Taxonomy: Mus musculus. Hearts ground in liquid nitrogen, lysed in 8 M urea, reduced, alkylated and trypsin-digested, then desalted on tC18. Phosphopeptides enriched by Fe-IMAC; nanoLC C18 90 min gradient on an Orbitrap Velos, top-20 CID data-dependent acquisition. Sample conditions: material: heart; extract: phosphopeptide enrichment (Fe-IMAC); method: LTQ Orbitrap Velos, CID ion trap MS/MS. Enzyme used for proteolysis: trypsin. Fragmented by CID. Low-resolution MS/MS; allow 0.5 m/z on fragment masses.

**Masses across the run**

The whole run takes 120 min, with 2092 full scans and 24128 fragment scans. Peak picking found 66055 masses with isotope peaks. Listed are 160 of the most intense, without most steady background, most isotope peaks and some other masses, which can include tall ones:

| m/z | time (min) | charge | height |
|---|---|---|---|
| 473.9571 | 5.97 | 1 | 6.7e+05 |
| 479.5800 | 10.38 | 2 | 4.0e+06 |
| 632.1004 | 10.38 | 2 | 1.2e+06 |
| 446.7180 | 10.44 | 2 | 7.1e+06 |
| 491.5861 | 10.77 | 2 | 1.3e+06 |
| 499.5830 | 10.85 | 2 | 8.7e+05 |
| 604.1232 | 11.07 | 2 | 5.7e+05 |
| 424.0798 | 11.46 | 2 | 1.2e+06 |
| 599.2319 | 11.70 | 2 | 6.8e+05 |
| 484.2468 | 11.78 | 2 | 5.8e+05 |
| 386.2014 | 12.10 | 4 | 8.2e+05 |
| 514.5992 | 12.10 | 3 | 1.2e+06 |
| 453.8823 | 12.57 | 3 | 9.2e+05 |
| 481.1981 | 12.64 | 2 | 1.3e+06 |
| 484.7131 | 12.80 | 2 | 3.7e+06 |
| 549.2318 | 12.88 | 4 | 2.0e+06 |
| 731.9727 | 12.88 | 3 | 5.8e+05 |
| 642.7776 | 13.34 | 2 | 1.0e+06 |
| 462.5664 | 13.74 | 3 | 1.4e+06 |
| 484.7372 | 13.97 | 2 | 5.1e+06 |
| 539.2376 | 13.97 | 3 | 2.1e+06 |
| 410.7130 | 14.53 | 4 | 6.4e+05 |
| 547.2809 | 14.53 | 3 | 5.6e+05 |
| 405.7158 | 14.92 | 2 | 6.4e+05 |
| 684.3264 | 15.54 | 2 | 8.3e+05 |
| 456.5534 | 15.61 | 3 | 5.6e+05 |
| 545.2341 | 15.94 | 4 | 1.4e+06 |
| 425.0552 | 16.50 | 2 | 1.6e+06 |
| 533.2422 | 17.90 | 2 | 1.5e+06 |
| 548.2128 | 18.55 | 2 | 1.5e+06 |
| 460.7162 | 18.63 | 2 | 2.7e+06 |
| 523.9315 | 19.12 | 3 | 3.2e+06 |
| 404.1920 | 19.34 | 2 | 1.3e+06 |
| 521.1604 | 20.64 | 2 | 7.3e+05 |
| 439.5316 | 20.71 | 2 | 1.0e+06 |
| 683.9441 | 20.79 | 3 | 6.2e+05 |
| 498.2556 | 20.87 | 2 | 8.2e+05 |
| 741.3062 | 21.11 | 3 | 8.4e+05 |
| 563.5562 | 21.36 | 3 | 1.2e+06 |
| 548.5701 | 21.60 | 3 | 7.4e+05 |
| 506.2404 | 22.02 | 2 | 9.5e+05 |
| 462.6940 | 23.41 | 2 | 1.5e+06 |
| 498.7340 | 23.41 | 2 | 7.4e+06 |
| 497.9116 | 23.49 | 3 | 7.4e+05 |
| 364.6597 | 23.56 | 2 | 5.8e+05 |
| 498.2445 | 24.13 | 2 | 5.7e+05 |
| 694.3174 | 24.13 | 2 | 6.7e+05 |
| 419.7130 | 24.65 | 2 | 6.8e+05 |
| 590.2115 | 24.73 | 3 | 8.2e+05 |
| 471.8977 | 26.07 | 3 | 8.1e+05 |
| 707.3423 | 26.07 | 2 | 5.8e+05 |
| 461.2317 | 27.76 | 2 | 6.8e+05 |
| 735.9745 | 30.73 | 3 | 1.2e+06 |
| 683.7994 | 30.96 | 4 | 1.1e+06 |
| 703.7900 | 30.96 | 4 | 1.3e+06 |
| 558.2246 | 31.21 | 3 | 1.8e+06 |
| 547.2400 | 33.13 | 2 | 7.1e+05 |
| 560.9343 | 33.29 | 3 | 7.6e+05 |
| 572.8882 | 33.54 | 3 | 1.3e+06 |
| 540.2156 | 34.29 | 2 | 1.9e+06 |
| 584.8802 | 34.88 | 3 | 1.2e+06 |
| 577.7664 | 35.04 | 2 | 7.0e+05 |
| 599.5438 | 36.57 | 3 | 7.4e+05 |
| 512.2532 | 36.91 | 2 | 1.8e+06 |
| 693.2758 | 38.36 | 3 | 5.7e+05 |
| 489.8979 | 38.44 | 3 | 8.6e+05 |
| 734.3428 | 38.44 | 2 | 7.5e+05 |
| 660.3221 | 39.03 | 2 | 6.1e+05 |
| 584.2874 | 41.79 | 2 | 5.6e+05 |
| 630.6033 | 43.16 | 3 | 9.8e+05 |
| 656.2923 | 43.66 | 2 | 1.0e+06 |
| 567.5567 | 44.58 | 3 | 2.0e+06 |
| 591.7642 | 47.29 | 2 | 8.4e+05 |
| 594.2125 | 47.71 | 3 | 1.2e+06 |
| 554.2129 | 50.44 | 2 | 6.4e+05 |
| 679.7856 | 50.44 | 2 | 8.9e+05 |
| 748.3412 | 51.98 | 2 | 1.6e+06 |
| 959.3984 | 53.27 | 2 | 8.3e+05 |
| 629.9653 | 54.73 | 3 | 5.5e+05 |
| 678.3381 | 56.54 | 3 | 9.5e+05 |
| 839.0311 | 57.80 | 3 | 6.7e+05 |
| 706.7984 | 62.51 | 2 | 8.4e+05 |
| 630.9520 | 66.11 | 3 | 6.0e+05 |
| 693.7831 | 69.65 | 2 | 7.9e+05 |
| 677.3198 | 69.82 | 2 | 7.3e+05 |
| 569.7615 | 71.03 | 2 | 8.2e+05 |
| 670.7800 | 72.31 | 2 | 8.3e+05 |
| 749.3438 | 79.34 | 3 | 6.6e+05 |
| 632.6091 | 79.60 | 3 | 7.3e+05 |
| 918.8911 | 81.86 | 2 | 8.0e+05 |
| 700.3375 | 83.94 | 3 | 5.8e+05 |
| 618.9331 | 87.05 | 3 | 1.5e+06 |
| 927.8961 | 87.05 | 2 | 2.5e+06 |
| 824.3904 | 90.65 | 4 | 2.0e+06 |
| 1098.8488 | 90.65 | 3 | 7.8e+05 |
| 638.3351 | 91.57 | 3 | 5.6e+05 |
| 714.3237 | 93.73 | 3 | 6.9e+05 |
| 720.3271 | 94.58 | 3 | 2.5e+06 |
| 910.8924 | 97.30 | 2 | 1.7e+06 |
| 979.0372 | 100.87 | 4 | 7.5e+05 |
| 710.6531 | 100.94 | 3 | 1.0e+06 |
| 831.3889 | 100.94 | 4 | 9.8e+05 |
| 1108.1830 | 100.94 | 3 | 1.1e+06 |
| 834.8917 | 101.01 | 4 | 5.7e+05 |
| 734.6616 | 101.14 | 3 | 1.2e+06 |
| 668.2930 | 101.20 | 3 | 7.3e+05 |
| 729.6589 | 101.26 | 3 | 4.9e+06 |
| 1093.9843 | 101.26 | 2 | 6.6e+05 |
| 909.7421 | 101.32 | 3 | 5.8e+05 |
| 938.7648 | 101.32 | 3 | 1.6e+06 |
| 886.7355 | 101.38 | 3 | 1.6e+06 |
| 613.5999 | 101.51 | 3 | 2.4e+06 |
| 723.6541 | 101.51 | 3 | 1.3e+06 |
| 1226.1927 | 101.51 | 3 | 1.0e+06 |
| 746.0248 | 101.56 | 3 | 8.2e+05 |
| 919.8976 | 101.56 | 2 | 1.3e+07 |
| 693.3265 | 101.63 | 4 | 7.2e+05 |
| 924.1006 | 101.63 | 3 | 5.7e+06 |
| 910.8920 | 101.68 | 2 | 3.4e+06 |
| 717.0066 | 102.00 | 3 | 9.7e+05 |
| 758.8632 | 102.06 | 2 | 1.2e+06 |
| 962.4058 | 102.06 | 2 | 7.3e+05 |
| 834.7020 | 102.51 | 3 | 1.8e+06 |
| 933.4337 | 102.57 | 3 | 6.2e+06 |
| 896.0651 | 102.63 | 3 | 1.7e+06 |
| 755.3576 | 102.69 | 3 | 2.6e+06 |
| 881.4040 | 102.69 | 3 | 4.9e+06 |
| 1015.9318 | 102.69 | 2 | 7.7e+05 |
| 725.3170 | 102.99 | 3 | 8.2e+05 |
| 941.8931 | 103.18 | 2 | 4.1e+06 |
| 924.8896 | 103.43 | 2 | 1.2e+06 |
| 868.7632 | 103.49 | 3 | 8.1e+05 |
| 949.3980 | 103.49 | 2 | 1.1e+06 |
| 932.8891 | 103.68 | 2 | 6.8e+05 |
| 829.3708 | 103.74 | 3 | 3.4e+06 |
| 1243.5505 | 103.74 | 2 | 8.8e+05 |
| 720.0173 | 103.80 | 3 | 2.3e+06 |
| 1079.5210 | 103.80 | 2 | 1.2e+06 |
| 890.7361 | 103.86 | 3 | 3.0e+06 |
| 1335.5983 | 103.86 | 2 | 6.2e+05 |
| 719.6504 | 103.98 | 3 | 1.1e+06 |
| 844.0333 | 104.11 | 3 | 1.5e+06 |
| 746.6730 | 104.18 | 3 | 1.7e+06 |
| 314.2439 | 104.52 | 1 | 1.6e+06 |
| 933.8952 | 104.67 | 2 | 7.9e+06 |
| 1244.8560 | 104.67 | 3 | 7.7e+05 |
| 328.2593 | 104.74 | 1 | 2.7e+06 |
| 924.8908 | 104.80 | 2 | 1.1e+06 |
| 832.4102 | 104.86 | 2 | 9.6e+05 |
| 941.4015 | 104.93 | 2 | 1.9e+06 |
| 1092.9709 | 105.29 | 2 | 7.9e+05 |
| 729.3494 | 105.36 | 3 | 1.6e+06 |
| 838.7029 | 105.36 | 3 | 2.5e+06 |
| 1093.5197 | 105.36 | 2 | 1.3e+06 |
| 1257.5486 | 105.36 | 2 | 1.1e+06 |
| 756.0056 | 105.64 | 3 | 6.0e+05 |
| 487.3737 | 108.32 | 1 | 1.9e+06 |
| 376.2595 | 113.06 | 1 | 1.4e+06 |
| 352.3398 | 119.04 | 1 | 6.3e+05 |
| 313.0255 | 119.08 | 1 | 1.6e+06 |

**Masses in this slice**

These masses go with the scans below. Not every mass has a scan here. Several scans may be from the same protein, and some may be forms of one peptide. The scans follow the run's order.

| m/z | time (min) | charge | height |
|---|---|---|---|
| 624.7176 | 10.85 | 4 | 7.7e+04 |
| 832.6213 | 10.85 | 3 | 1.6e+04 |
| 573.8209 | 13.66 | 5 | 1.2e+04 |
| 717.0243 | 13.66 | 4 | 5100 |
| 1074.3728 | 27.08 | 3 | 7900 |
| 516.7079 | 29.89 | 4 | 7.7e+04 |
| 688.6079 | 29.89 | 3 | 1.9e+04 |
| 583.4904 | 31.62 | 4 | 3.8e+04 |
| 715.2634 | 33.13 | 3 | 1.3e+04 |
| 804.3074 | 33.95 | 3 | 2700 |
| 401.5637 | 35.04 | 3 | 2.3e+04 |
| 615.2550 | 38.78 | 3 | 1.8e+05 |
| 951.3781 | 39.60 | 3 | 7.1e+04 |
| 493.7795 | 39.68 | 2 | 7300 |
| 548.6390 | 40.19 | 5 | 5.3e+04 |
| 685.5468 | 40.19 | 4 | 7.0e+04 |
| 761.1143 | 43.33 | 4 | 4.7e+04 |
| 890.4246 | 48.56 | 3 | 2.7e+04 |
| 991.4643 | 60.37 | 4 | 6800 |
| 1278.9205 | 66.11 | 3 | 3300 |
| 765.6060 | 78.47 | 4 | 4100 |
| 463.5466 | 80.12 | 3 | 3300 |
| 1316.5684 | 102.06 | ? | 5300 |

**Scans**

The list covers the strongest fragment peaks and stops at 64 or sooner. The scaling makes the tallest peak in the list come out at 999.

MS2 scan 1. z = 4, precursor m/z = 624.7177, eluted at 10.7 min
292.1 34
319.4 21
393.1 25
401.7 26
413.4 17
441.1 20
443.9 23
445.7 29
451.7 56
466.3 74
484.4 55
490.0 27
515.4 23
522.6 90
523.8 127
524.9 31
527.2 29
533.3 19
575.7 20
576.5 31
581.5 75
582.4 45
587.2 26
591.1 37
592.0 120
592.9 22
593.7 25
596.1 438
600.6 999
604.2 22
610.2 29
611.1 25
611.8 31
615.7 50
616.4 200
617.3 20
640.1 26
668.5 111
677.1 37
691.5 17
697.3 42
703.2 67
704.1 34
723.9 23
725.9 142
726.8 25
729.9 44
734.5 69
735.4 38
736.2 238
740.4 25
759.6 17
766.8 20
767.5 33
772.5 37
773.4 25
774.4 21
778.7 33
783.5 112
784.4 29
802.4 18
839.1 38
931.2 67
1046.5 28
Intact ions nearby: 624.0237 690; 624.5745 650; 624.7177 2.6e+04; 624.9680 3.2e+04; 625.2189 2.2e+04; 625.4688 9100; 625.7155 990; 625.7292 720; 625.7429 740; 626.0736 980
Assignment: YQDHEEEDDGDS[+79.9663]DEDSHTHR
Est. probability: 90%
Not ruled out: YQDHEEEDDGDSDEDS[+79.9663]HTHR (prob. 5%)
The peaks do not settle the modification site.
Ion assignments under the best match: b2 = 292.1 | y13+++ = 522.6 | b8++ = 523.8 | p-H3PO4++++ = 600.6 | y11++ = 668.5 | y12++ = 725.9 | y13++ = 783.5 | b6 = 802.4 | b7 = 931.2 | b8 = 1046.5

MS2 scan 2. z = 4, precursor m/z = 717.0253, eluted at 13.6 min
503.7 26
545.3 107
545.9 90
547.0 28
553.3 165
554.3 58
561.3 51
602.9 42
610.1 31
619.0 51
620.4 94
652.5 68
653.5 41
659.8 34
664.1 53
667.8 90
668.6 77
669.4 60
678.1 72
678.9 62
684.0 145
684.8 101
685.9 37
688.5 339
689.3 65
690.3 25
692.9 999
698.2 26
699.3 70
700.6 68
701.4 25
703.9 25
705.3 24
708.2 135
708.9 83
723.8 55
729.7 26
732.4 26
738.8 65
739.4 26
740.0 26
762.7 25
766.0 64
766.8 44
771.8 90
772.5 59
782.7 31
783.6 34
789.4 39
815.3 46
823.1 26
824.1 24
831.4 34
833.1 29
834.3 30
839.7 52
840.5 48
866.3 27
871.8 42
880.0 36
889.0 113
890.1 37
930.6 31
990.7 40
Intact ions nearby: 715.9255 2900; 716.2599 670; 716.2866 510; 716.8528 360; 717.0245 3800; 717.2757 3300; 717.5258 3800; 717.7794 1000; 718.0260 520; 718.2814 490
Assignment: DHEHKDDEDDS[+79.9663]EEDYHHVPSHGR
Est. probability: 98%
Ion assignments: y9++ = 545.3 | y5 = 553.3 | y5 isotope = 554.3 | y11++ = 667.8 | p-H3PO4++++ = 692.9 | y7 = 789.4 | b14++ = 889.0

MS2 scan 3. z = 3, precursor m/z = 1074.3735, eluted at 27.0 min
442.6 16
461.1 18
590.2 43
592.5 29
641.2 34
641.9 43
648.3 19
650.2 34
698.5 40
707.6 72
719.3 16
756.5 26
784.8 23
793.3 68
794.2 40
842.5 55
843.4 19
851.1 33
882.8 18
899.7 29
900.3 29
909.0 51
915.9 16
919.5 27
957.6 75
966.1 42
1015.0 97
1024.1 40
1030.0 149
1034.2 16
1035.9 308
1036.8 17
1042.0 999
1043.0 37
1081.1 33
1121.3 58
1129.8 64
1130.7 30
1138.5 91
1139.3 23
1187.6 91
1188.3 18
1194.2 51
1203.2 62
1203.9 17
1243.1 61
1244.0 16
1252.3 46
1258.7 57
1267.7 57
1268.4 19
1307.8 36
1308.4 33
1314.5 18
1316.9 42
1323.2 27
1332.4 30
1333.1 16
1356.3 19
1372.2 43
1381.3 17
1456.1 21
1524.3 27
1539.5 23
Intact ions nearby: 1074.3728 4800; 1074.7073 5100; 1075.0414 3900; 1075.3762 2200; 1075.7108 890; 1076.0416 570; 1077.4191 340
Assignment: [-17.0265]-QGYEEEEDDDDDDGDDDS[+79.9663]TEHVHQAHR
Est. probability: 75%
Not ruled out: [-17.0265]-QGYEEEEDDDDDDGDDDST[+79.9663]EHVHQAHR (prob. 25%)
The peaks do not settle the modification site.
Ion assignments under the best match: b5 = 590.2 | y10-H3PO4++ = 592.5 | y12-H3PO4++ = 707.6 | y12++ = 756.5 | y14-H3PO4++ = 793.3 | y14++ = 842.5 | y15-H3PO4++ = 851.1 | y16++ = 957.6 | y17-H3PO4++ = 966.1 | y17++ = 1015.0 | p-H3PO4+++ = 1042.0 | y19-H3PO4++ = 1081.1 | y19++ = 1129.8 | y20-H3PO4++ = 1138.5 | y20++ = 1187.6 | y21-H3PO4++ = 1203.2 | y22-H3PO4++ = 1267.7 | b11 = 1308.4

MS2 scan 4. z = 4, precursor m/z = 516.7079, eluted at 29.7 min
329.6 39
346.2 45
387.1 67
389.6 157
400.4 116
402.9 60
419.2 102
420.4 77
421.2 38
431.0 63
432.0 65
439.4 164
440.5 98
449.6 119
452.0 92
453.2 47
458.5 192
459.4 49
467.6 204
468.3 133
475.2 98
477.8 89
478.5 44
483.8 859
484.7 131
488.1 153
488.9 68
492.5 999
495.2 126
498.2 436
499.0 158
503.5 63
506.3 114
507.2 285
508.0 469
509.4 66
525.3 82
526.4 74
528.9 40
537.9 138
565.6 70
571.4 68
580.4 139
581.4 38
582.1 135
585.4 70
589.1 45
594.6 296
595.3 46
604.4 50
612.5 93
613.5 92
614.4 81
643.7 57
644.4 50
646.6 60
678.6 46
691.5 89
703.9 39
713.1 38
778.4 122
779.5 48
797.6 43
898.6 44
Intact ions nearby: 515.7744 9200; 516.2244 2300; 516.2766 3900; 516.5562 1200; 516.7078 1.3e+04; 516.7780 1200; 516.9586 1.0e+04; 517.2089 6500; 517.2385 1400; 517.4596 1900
Assignment: S[+79.9663]HSHEDEDGIVSSEYHR
Est. probability: 55%
Not ruled out: SHS[+79.9663]HEDEDGIVSSEYHR (prob. 45%)
The peaks do not settle the modification site.
Ion assignments under the best match: y6++ = 389.6 | b7-H3PO4++ = 402.9 | y7++ = 439.4 | b7++ = 452.0 | y3 = 475.2 | p-H3PO4++++ = 492.5 | b14-H3PO4+++ = 498.2 | b9++ = 537.9 | y10++ = 582.1 | b10++ or b11-H3PO4++ = 594.6 | y4 = 604.4 | b11++ = 643.7 | y5 = 691.5 | y12++ = 703.9 | y6 = 778.4 | y6 isotope = 779.5

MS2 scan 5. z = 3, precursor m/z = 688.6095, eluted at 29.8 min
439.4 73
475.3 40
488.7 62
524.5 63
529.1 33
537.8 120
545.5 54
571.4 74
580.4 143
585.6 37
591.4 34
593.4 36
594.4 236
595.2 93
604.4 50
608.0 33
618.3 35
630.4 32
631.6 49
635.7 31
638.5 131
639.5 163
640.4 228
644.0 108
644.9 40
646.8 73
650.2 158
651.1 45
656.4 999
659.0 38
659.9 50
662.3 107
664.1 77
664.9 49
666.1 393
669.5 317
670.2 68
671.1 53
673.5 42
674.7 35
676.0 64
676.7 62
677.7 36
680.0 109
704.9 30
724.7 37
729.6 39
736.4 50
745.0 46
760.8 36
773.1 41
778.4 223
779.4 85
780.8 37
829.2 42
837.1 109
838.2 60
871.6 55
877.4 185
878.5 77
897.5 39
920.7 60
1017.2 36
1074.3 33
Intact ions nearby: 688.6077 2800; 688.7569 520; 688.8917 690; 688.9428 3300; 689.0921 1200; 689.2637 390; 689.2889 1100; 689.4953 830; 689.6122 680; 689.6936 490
Assignment: SHS[+79.9663]HEDEDGIVSSEYHR
Est. probability: 60%
Not ruled out: S[+79.9663]HSHEDEDGIVSSEYHR (prob. 40%)
The peaks do not settle the modification site.
Ion assignments under the best match: y3 = 475.3 | b9-H3PO4++ = 488.7 | b4 = 529.1 | b9++ = 537.8 | b10++ = 594.4 | y4 = 604.4 | b12-H3PO4++ = 638.5 | b11++ = 644.0 | p-H3PO4+++ = 656.4 | b6 = 773.1 | y6 = 778.4 | y6 isotope = 779.4 | y14++ = 837.1 | y7 = 877.4 | y7 isotope = 878.5 | b8 = 1017.2 | b9 = 1074.3

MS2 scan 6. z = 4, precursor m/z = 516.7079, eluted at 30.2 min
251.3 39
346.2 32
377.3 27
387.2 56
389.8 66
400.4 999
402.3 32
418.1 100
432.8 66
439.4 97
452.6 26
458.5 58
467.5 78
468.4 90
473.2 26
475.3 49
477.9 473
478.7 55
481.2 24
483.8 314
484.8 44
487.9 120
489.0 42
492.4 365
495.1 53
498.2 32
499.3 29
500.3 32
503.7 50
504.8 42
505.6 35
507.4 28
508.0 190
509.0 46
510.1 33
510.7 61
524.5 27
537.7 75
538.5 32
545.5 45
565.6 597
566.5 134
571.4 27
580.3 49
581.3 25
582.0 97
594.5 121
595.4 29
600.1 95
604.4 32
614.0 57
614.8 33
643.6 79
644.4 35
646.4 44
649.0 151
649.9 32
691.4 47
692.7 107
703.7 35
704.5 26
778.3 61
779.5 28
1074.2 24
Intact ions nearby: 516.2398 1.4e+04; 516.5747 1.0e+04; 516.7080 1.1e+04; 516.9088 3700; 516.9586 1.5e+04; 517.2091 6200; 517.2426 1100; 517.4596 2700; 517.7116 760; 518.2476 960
Assignment: SHS[+79.9663]HEDEDGIVSSEYHR
Est. probability: 50%
Not ruled out: S[+79.9663]HSHEDEDGIVSSEYHR (prob. 50%)
The peaks do not settle the modification site.
Ion assignments under the best match: y7++ = 439.4 | y3 = 475.3 | p-H3PO4++++ = 492.4 | b9++ = 537.7 | b10-H3PO4++ = 545.5 | y10++ = 582.0 | b10++ = 594.5 | y4 = 604.4 | y11++ = 646.4 | y5 = 691.4 | y6 = 778.3 | b9 = 1074.2

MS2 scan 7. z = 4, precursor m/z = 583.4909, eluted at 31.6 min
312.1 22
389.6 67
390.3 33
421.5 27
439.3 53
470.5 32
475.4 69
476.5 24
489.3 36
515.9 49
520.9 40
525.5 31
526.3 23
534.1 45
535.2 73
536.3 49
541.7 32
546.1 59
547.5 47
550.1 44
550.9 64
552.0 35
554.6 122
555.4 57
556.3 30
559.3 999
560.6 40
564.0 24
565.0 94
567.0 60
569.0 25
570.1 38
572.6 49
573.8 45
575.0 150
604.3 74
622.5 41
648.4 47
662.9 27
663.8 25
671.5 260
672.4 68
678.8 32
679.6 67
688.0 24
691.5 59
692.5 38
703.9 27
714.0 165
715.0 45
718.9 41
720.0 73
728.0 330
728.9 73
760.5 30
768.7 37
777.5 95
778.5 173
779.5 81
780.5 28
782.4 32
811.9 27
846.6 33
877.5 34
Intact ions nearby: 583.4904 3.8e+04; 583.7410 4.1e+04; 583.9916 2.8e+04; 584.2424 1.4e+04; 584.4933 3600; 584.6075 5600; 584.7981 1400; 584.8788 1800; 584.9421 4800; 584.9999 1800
Assignment: [-17.0265]-QRSHS[+79.9663]HEDEDGIVSSEYHR
Est. probability: 50%
Not ruled out: [-17.0265]-QRS[+79.9663]HSHEDEDGIVSSEYHR (prob. 45%)
The peaks do not settle the modification site.
Ion assignments under the best match: p-H3PO4++++ = 559.3 | y4 = 604.3 | b11-H3PO4++ = 622.5 | b11++ = 671.5 | b12-H3PO4++ = 678.8 | y5 = 691.5 | b12++ = 728.0 | b13++ = 777.5 | y6 = 778.5 | y6 isotope = 779.5 | y7 = 877.5

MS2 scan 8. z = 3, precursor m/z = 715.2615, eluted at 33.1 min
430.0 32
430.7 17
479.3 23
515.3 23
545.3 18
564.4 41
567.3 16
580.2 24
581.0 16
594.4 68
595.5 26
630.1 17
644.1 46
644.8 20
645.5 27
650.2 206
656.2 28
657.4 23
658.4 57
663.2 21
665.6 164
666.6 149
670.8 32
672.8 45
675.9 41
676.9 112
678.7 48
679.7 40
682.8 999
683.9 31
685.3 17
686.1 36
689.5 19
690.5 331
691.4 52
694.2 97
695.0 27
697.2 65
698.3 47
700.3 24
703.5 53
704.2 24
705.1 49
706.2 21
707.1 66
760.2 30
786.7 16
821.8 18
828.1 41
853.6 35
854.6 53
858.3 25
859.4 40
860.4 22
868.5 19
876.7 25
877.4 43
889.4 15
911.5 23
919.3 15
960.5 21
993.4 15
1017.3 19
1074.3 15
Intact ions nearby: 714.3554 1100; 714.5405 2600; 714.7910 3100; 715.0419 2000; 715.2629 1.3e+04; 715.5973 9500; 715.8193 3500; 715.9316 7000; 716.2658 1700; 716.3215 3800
Assignment: SHS[+79.9663]HEDEDGIVS[+79.9663]SEYHR
Est. probability: 55%
Not ruled out: S[+79.9663]HSHEDEDGIVS[+79.9663]SEYHR (prob. 20%); SHS[+79.9663]HEDEDGIVSS[+79.9663]EYHR (prob. 15%); S[+79.9663]HSHEDEDGIVSS[+79.9663]EYHR (prob. 5%)
The peaks do not settle the modification site.
Ion assignments under the best match: y9-H3PO4++ = 515.3 | y9++ = 564.4 | p-H3PO4+++ = 682.8 | y6 = 858.3 | y7-H3PO4 = 859.4 | y7-H3PO4 isotope = 860.4 | b8-H3PO4 = 919.3 | b9 = 1074.3

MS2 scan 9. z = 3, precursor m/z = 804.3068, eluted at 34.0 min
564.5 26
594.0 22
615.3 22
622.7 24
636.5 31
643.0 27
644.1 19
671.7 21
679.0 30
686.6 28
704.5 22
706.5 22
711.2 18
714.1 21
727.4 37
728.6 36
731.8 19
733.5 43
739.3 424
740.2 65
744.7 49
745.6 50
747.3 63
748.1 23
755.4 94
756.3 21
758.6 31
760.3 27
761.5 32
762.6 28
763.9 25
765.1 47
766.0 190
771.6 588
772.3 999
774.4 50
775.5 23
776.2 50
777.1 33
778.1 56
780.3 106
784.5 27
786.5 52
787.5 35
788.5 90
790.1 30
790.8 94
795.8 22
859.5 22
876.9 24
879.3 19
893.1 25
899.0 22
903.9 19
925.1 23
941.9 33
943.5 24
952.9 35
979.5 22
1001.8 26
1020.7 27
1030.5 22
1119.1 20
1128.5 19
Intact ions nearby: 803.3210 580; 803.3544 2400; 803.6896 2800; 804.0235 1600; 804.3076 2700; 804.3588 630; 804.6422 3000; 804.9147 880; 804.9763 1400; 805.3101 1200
Assignment: [-17.0265]-QRS[+79.9663]HSHEDEDGIVSS[+79.9663]EYHR
Est. probability: 30%
Not ruled out: [-17.0265]-QRSHS[+79.9663]HEDEDGIVSS[+79.9663]EYHR (prob. 25%); [-17.0265]-QRS[+79.9663]HSHEDEDGIVS[+79.9663]SEYHR (prob. 20%); [-17.0265]-QRSHS[+79.9663]HEDEDGIVS[+79.9663]SEYHR (prob. 15%)
The peaks do not settle the modification site.
Ion assignments under the best match: b12-H3PO4++ = 679.0 | y6-H3PO4 = 760.3 | p-H3PO4+++ = 771.6 | y7-H3PO4 = 859.5

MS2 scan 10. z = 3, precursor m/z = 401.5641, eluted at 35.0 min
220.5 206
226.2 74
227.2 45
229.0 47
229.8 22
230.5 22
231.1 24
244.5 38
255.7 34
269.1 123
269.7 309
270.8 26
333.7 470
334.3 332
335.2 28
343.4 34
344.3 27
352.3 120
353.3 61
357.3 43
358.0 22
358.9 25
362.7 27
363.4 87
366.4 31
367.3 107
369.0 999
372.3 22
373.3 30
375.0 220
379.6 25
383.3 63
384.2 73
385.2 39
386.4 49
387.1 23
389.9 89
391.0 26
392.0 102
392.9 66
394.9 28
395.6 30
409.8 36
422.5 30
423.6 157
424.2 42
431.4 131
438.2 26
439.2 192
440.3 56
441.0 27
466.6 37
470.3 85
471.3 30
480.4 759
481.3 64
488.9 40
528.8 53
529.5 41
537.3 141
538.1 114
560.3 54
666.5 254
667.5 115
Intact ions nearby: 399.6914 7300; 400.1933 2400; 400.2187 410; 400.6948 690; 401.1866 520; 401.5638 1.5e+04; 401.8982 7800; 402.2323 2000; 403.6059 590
Assignment: GRRS[+79.9663]PVLLPK
Est. probability: 90%
Ion assignments: b4-H3PO4++ = 220.5 | b4++ or b5-H3PO4++ = 269.1 | y6++ = 333.7 | b3-H2O = 352.3 | y3 = 357.3 | b6++ = 367.3 | p-H3PO4+++ = 369.0 | b7-H3PO4++ = 375.0 | b7++ = 423.6 | b8-H3PO4++ = 431.4 | b4-H3PO4 = 439.2 | b4-H3PO4 isotope = 440.3 | y4 = 470.3 | y4 isotope = 471.3 | b8++ = 480.4 | b4 = 537.3 | y6 = 666.5 | y6 isotope = 667.5

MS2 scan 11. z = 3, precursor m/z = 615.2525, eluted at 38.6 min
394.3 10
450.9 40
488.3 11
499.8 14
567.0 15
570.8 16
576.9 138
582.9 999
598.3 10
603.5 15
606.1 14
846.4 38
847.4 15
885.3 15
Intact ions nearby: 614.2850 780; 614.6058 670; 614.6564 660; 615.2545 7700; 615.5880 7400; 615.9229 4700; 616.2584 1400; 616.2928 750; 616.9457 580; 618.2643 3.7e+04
Assignment: ASRGDDEDIS[+79.9663]TEFGHK
Est. probability: 45%
Not ruled out: ASRGDDEDIST[+79.9663]EFGHK (prob. 15%); something unlisted (prob. 40%)
The peaks do not settle the modification site.
Ion assignments under the best match: y8-H3PO4++ = 450.9 | p-H3PO4+++ = 582.9 | b8 = 846.4 | b8 isotope = 847.4

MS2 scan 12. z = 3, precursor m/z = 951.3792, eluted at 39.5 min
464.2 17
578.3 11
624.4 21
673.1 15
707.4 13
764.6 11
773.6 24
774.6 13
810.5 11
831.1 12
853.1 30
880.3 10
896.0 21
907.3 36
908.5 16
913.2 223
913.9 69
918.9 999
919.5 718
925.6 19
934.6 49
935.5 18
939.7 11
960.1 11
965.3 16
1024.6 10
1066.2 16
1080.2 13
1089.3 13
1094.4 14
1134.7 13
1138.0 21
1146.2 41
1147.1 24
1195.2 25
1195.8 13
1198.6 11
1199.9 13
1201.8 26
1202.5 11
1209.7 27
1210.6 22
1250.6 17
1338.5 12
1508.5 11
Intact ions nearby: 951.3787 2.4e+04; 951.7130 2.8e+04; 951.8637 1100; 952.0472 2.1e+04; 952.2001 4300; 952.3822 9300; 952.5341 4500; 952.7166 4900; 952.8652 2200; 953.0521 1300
Assignment: [-17.0265]-QSHQNEEEEDEAVS[+79.9663]TEHWHQSPR
Est. probability: 65%
Not ruled out: [-17.0265]-QSHQNEEEEDEAVST[+79.9663]EHWHQSPR (prob. 30%)
The peaks do not settle the modification site.
Ion assignments under the best match: y5 = 624.4 | y13-H3PO4++ = 773.6 | p-H3PO4+++ = 918.9 | y18++ = 1138.0 | y19-H3PO4++ = 1146.2 | y19++ = 1195.2 | b10 = 1209.7 | b10 isotope = 1210.6

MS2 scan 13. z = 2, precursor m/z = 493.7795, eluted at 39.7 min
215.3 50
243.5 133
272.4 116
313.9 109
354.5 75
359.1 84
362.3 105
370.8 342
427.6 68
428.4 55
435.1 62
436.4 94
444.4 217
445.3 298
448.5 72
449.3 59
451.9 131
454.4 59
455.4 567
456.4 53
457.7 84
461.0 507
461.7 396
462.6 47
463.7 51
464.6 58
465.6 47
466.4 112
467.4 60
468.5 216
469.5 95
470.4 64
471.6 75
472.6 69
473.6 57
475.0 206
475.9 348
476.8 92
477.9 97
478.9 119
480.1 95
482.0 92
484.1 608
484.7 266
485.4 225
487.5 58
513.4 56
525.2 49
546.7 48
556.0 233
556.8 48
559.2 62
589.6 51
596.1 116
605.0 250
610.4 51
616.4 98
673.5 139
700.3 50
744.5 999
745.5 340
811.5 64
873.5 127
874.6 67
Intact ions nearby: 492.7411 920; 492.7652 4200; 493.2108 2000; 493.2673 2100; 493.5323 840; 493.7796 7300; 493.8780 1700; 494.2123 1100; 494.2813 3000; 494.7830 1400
Assignment: IEANEALVK
Est. probability: 75%
Not ruled out: something unlisted (prob. 25%)
Ion assignments: y3 = 359.1 | p-H2O++ = 484.7 | b6-H2O = 610.4 | y6 = 673.5 | y7 = 744.5 | y7 isotope = 745.5 | y8 = 873.5 | y8 isotope = 874.6

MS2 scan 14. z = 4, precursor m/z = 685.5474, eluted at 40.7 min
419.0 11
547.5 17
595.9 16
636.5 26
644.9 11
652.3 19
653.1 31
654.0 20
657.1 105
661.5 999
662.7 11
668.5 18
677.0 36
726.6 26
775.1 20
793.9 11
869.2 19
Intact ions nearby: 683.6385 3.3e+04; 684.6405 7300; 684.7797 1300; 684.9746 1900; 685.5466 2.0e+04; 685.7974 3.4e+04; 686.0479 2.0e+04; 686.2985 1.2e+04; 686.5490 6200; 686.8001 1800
Assignment: [-17.0265]-QLHGHREHDNEDLGDS[+79.9663]AENHLPR
Est. probability: 90%
Ion assignments: p-H3PO4++++ = 661.5 | y17+++ = 677.0 | b12++ = 726.6

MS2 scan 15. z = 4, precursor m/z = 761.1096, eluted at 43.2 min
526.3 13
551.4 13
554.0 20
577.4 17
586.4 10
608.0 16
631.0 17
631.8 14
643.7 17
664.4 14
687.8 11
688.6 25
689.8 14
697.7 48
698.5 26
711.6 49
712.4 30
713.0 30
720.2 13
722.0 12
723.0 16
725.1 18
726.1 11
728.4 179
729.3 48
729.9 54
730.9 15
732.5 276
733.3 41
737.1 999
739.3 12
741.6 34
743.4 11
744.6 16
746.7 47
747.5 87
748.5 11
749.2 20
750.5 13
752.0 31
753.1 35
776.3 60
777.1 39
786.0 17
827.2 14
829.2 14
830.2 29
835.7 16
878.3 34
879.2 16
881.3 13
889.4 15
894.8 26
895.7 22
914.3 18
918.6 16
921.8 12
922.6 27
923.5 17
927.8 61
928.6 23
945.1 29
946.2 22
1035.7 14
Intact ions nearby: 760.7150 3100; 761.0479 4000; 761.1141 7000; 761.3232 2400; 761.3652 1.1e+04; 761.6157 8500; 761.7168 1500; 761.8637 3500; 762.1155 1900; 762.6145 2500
Assignment: [-17.0265]-QGHREPVQGEIAHQPLQPTGPSSRES[+79.9663]R
Est. probability: 30%
Not ruled out: [-17.0265]-QGHREPVQGEIAHQPLQPTGPSS[+79.9663]RESR (prob. 30%); [-17.0265]-QGHREPVQGEIAHQPLQPTGPS[+79.9663]SRESR (prob. 25%); [-17.0265]-QGHREPVQGEIAHQPLQPT[+79.9663]GPSSRESR (prob. 10%)
The peaks do not settle the modification site.
Ion assignments under the best match: p-H3PO4++++ = 737.1

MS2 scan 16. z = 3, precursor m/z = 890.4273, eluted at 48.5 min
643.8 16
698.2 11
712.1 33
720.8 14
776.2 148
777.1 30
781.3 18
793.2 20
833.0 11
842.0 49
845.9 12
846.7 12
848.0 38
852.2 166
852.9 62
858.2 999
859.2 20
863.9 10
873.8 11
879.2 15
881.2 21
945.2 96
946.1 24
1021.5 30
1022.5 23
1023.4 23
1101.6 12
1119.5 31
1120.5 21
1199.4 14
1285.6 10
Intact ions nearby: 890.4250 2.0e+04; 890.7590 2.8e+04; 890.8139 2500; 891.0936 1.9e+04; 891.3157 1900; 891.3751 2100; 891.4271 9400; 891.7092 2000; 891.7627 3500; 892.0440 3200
Assignment: [-17.0265]-QGHREPVQGEIAHQPLQPTGPSS[+79.9663]R
Est. probability: 40%
Not ruled out: [-17.0265]-QGHREPVQGEIAHQPLQPTGPS[+79.9663]SR (prob. 35%); [-17.0265]-QGHREPVQGEIAHQPLQPT[+79.9663]GPSSR (prob. 15%)
The peaks do not settle the modification site.
Ion assignments under the best match: b13++ = 712.1 | b14++ or y14-H2O++ = 776.2 | p-H3PO4+++ = 858.2 | b16++ = 881.2 | b17++ = 945.2 | y10-H3PO4 = 1021.5 | y10 = 1119.5 | y10 isotope = 1120.5 | b12 = 1285.6

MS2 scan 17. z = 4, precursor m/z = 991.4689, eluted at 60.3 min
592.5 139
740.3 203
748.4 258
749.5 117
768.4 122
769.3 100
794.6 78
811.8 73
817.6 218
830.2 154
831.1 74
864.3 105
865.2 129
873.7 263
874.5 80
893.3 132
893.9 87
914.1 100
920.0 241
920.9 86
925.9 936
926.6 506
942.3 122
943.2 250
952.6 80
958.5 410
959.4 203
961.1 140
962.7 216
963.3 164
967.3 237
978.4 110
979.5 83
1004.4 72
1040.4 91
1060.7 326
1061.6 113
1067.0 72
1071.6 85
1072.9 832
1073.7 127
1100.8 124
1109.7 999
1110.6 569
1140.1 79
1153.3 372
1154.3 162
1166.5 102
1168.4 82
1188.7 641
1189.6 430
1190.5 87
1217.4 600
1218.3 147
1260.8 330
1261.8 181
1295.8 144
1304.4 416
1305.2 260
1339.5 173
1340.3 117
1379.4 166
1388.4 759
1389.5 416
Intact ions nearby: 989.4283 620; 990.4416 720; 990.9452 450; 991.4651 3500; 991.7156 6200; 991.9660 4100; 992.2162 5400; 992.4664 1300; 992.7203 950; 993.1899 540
Assignment: KSSSTQEPSQQPASSGASPLSASEGPES[+79.9663]PGSSRPSVAGLR
Est. probability: 90%
Ion assignments: y12++ = 592.5 | b7 = 748.4 | b7 isotope = 749.5 | b16++ = 794.6 | y25+++ = 811.8 | y16++ or a8 = 817.6 | b17++ = 830.2 | b18++ = 873.7 | y29+++ or y18++ = 925.9 | y19++ = 961.1 | p-H3PO4++++ = 967.3 | y20++ = 1004.4 | b10 or y22-H3PO4++ = 1060.7 | y33+++ = 1072.9 | y22++ = 1109.7 | y23++ = 1153.3 | y25-H3PO4++ = 1168.4 | b11 or y24++ = 1188.7 | y25++ = 1217.4 | y26++ = 1260.8 | y27++ = 1304.4 | y29++ = 1388.4

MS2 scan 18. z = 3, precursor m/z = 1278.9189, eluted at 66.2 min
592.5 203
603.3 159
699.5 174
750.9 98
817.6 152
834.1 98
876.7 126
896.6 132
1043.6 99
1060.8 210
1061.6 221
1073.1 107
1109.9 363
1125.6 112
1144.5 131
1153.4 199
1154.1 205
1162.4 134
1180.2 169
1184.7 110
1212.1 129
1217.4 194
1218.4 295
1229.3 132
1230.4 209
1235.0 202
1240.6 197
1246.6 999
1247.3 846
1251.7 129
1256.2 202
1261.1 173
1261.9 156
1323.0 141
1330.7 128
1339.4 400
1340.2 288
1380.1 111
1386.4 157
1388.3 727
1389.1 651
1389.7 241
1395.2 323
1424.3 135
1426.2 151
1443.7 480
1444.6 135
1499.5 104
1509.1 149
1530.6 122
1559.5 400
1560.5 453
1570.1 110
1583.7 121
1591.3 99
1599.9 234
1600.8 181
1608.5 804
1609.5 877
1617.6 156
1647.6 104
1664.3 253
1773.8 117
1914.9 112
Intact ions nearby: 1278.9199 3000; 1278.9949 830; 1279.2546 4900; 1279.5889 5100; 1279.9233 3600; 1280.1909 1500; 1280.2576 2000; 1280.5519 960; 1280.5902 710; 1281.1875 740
Compared with scan 17, this peptide measures about 128.11 Da lighter. Recurring here: scan 17's y12++, y22++, y23++, y26++ and y29++.
Assignment: SSSTQEPSQQPASSGASPLSASEGPES[+79.9663]PGSSRPSVAGLR
Est. probability: 70%
Not ruled out: SSSTQEPSQQPASSGASPLSAS[+79.9663]EGPESPGSSRPSVAGLR (prob. 15%); something unlisted (prob. 15%)
The peaks do not settle the modification site.
Ion assignments under the best match: y12++ = 592.5 | b6-NH3 = 603.3 | y7 = 699.5 | y16++ = 817.6 | y18-H3PO4++ = 876.7 | y21++ or y22-H3PO4++ = 1060.8 | y22++ = 1109.9 | y23++ = 1153.4 | p-H3PO4+++ = 1246.6 | y26-H2O++ = 1251.7 | y26++ = 1261.1 | y28-H2O++ = 1330.7 | y28++ or y29-H3PO4++ = 1339.4 | y29++ = 1388.3 | b16 = 1530.6 | y33++ = 1608.5 | b17 = 1617.6 | b20 = 1914.9

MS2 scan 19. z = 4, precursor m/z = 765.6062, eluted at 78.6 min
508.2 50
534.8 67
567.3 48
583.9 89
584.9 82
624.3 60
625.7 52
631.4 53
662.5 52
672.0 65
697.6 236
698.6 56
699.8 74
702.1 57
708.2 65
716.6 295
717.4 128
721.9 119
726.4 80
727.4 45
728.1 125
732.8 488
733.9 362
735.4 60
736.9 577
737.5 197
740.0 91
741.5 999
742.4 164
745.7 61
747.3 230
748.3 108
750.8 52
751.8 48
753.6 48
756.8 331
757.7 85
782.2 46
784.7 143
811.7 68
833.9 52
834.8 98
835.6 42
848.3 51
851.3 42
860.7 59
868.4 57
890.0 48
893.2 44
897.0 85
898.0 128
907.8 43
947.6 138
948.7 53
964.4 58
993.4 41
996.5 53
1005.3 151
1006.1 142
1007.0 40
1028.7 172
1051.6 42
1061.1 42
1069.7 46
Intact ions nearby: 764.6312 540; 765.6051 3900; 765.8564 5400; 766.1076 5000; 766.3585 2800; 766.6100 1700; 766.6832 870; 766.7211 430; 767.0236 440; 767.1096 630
Assignment: VRHFSQS[+79.9663]EDTGNEVFGALHEEQPLPR
Est. probability: 45%
Not ruled out: VRHFS[+79.9663]QSEDTGNEVFGALHEEQPLPR (prob. 45%)
The peaks do not settle the modification site.
Ion assignments under the best match: b9-H3PO4++ = 534.8 | b9++ = 583.9 | y12++ = 697.6 | b13-H3PO4++ = 735.4 | p-H3PO4++++ = 741.5 | y13++ = 747.3 | y16++ = 897.0 | y17++ = 947.6 | y8 or y18++ = 1005.3

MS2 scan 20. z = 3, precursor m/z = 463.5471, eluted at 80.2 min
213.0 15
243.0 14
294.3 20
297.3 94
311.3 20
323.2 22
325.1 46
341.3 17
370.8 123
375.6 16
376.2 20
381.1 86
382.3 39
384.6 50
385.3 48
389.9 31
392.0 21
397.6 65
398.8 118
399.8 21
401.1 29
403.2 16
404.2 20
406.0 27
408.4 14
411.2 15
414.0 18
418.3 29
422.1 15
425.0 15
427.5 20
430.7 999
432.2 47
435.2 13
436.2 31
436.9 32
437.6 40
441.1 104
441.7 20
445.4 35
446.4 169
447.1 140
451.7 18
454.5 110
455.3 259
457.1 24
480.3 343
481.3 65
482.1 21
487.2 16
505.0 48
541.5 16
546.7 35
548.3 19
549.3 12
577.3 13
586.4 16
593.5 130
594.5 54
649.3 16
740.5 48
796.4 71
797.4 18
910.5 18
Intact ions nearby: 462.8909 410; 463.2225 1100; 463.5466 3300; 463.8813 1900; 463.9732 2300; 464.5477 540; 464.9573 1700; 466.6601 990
Assignment: T[+79.9663]HSDQFLVSFK
Est. probability: 60%
Not ruled out: THS[+79.9663]DQFLVSFK (prob. 40%)
The peaks do not settle the modification site.
Ion assignments under the best match: y5++ = 297.3 | b5++ = 325.1 | y6++ = 370.8 | y3 = 381.1 | b6++ = 398.8 | p-H3PO4+++ = 430.7 | b7-H2O++ = 446.4 | b7++ = 455.3 | y4 = 480.3 | y4 isotope = 481.3 | b8++ = 505.0 | y5 = 593.5 | y5 isotope = 594.5 | b5 = 649.3 | y6 = 740.5 | b6 = 796.4 | b6 isotope = 797.4 | b8-H3PO4 = 910.5

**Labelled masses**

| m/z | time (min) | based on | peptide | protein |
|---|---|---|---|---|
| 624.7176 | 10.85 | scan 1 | YQDHEEEDDGDS[+79.9663]DEDSHTHR (site uncertain) | Hrc |
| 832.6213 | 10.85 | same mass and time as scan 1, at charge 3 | YQDHEEEDDGDS[+79.9663]DEDSHTHR (site uncertain) | Hrc |
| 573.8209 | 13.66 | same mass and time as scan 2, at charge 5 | DHEHKDDEDDS[+79.9663]EEDYHHVPSHGR | Hrc |
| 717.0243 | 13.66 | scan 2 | DHEHKDDEDDS[+79.9663]EEDYHHVPSHGR | Hrc |
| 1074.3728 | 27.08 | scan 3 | [-17.0265]-QGYEEEEDDDDDDGDDDS[+79.9663]TEHVHQAHR (site uncertain) | Hrc |
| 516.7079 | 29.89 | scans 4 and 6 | S[+79.9663]HSHEDEDGIVSSEYHR (site uncertain) | Hrc |
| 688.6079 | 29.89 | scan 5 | SHS[+79.9663]HEDEDGIVSSEYHR (site uncertain) | Hrc |
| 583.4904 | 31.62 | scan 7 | [-17.0265]-QRSHS[+79.9663]HEDEDGIVSSEYHR (site uncertain) | Hrc |
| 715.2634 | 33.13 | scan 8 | SHS[+79.9663]HEDEDGIVS[+79.9663]SEYHR (site uncertain) | Hrc |
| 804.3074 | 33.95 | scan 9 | [-17.0265]-QRS[+79.9663]HSHEDEDGIVSS[+79.9663]EYHR (site uncertain) | Hrc |
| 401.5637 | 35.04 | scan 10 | GRRS[+79.9663]PVLLPK | Bicd2 |
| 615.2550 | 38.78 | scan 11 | ASRGDDEDIS[+79.9663]TEFGHK (only a guess) | Hrc, if the peptide is right |
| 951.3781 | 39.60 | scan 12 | [-17.0265]-QSHQNEEEEDEAVS[+79.9663]TEHWHQSPR (site uncertain) | Hrc |
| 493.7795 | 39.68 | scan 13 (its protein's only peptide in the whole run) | IEANEALVK (uncertain) | Atp5f1d, if the peptide is right (rests on one peptide) |
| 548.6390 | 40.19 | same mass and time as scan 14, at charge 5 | [-17.0265]-QLHGHREHDNEDLGDS[+79.9663]AENHLPR | Hrc |
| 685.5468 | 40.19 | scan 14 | [-17.0265]-QLHGHREHDNEDLGDS[+79.9663]AENHLPR | Hrc |
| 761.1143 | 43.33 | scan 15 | [-17.0265]-QGHREPVQGEIAHQPLQPTGPSSRES[+79.9663]R (site uncertain) | Hrc |
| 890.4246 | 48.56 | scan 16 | [-17.0265]-QGHREPVQGEIAHQPLQPTGPSS[+79.9663]R (site uncertain) | Hrc |
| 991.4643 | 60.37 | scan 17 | KSSSTQEPSQQPASSGASPLSASEGPES[+79.9663]PGSSRPSVAGLR | Pdlim5 |
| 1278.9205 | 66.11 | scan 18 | SSSTQEPSQQPASSGASPLSASEGPES[+79.9663]PGSSRPSVAGLR (site uncertain) | Pdlim5 |
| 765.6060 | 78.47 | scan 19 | VRHFSQS[+79.9663]EDTGNEVFGALHEEQPLPR (site uncertain) | Ralgapa1 |
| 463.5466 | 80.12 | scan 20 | T[+79.9663]HSDQFLVSFK (site uncertain) | Atp5f1c |
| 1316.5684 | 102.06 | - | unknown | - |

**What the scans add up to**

- Scans 1, 2, 3, 4, 5, 6, 7, 8, 9, 12, 14, 15 and 16: 9 peptides of Histidine rich calcium binding protein (Hrc, G5E8J6). These scans cover residues 114-155, 238-257, 337-363, 366-411 and 495-521 of its 738 residues. Scan 11 may belong here too.
- Scans 17 and 18: 2 peptides of ENH isoform 1e (Pdlim5, D9J302). These scans cover residues 328-367 of its 614 residues.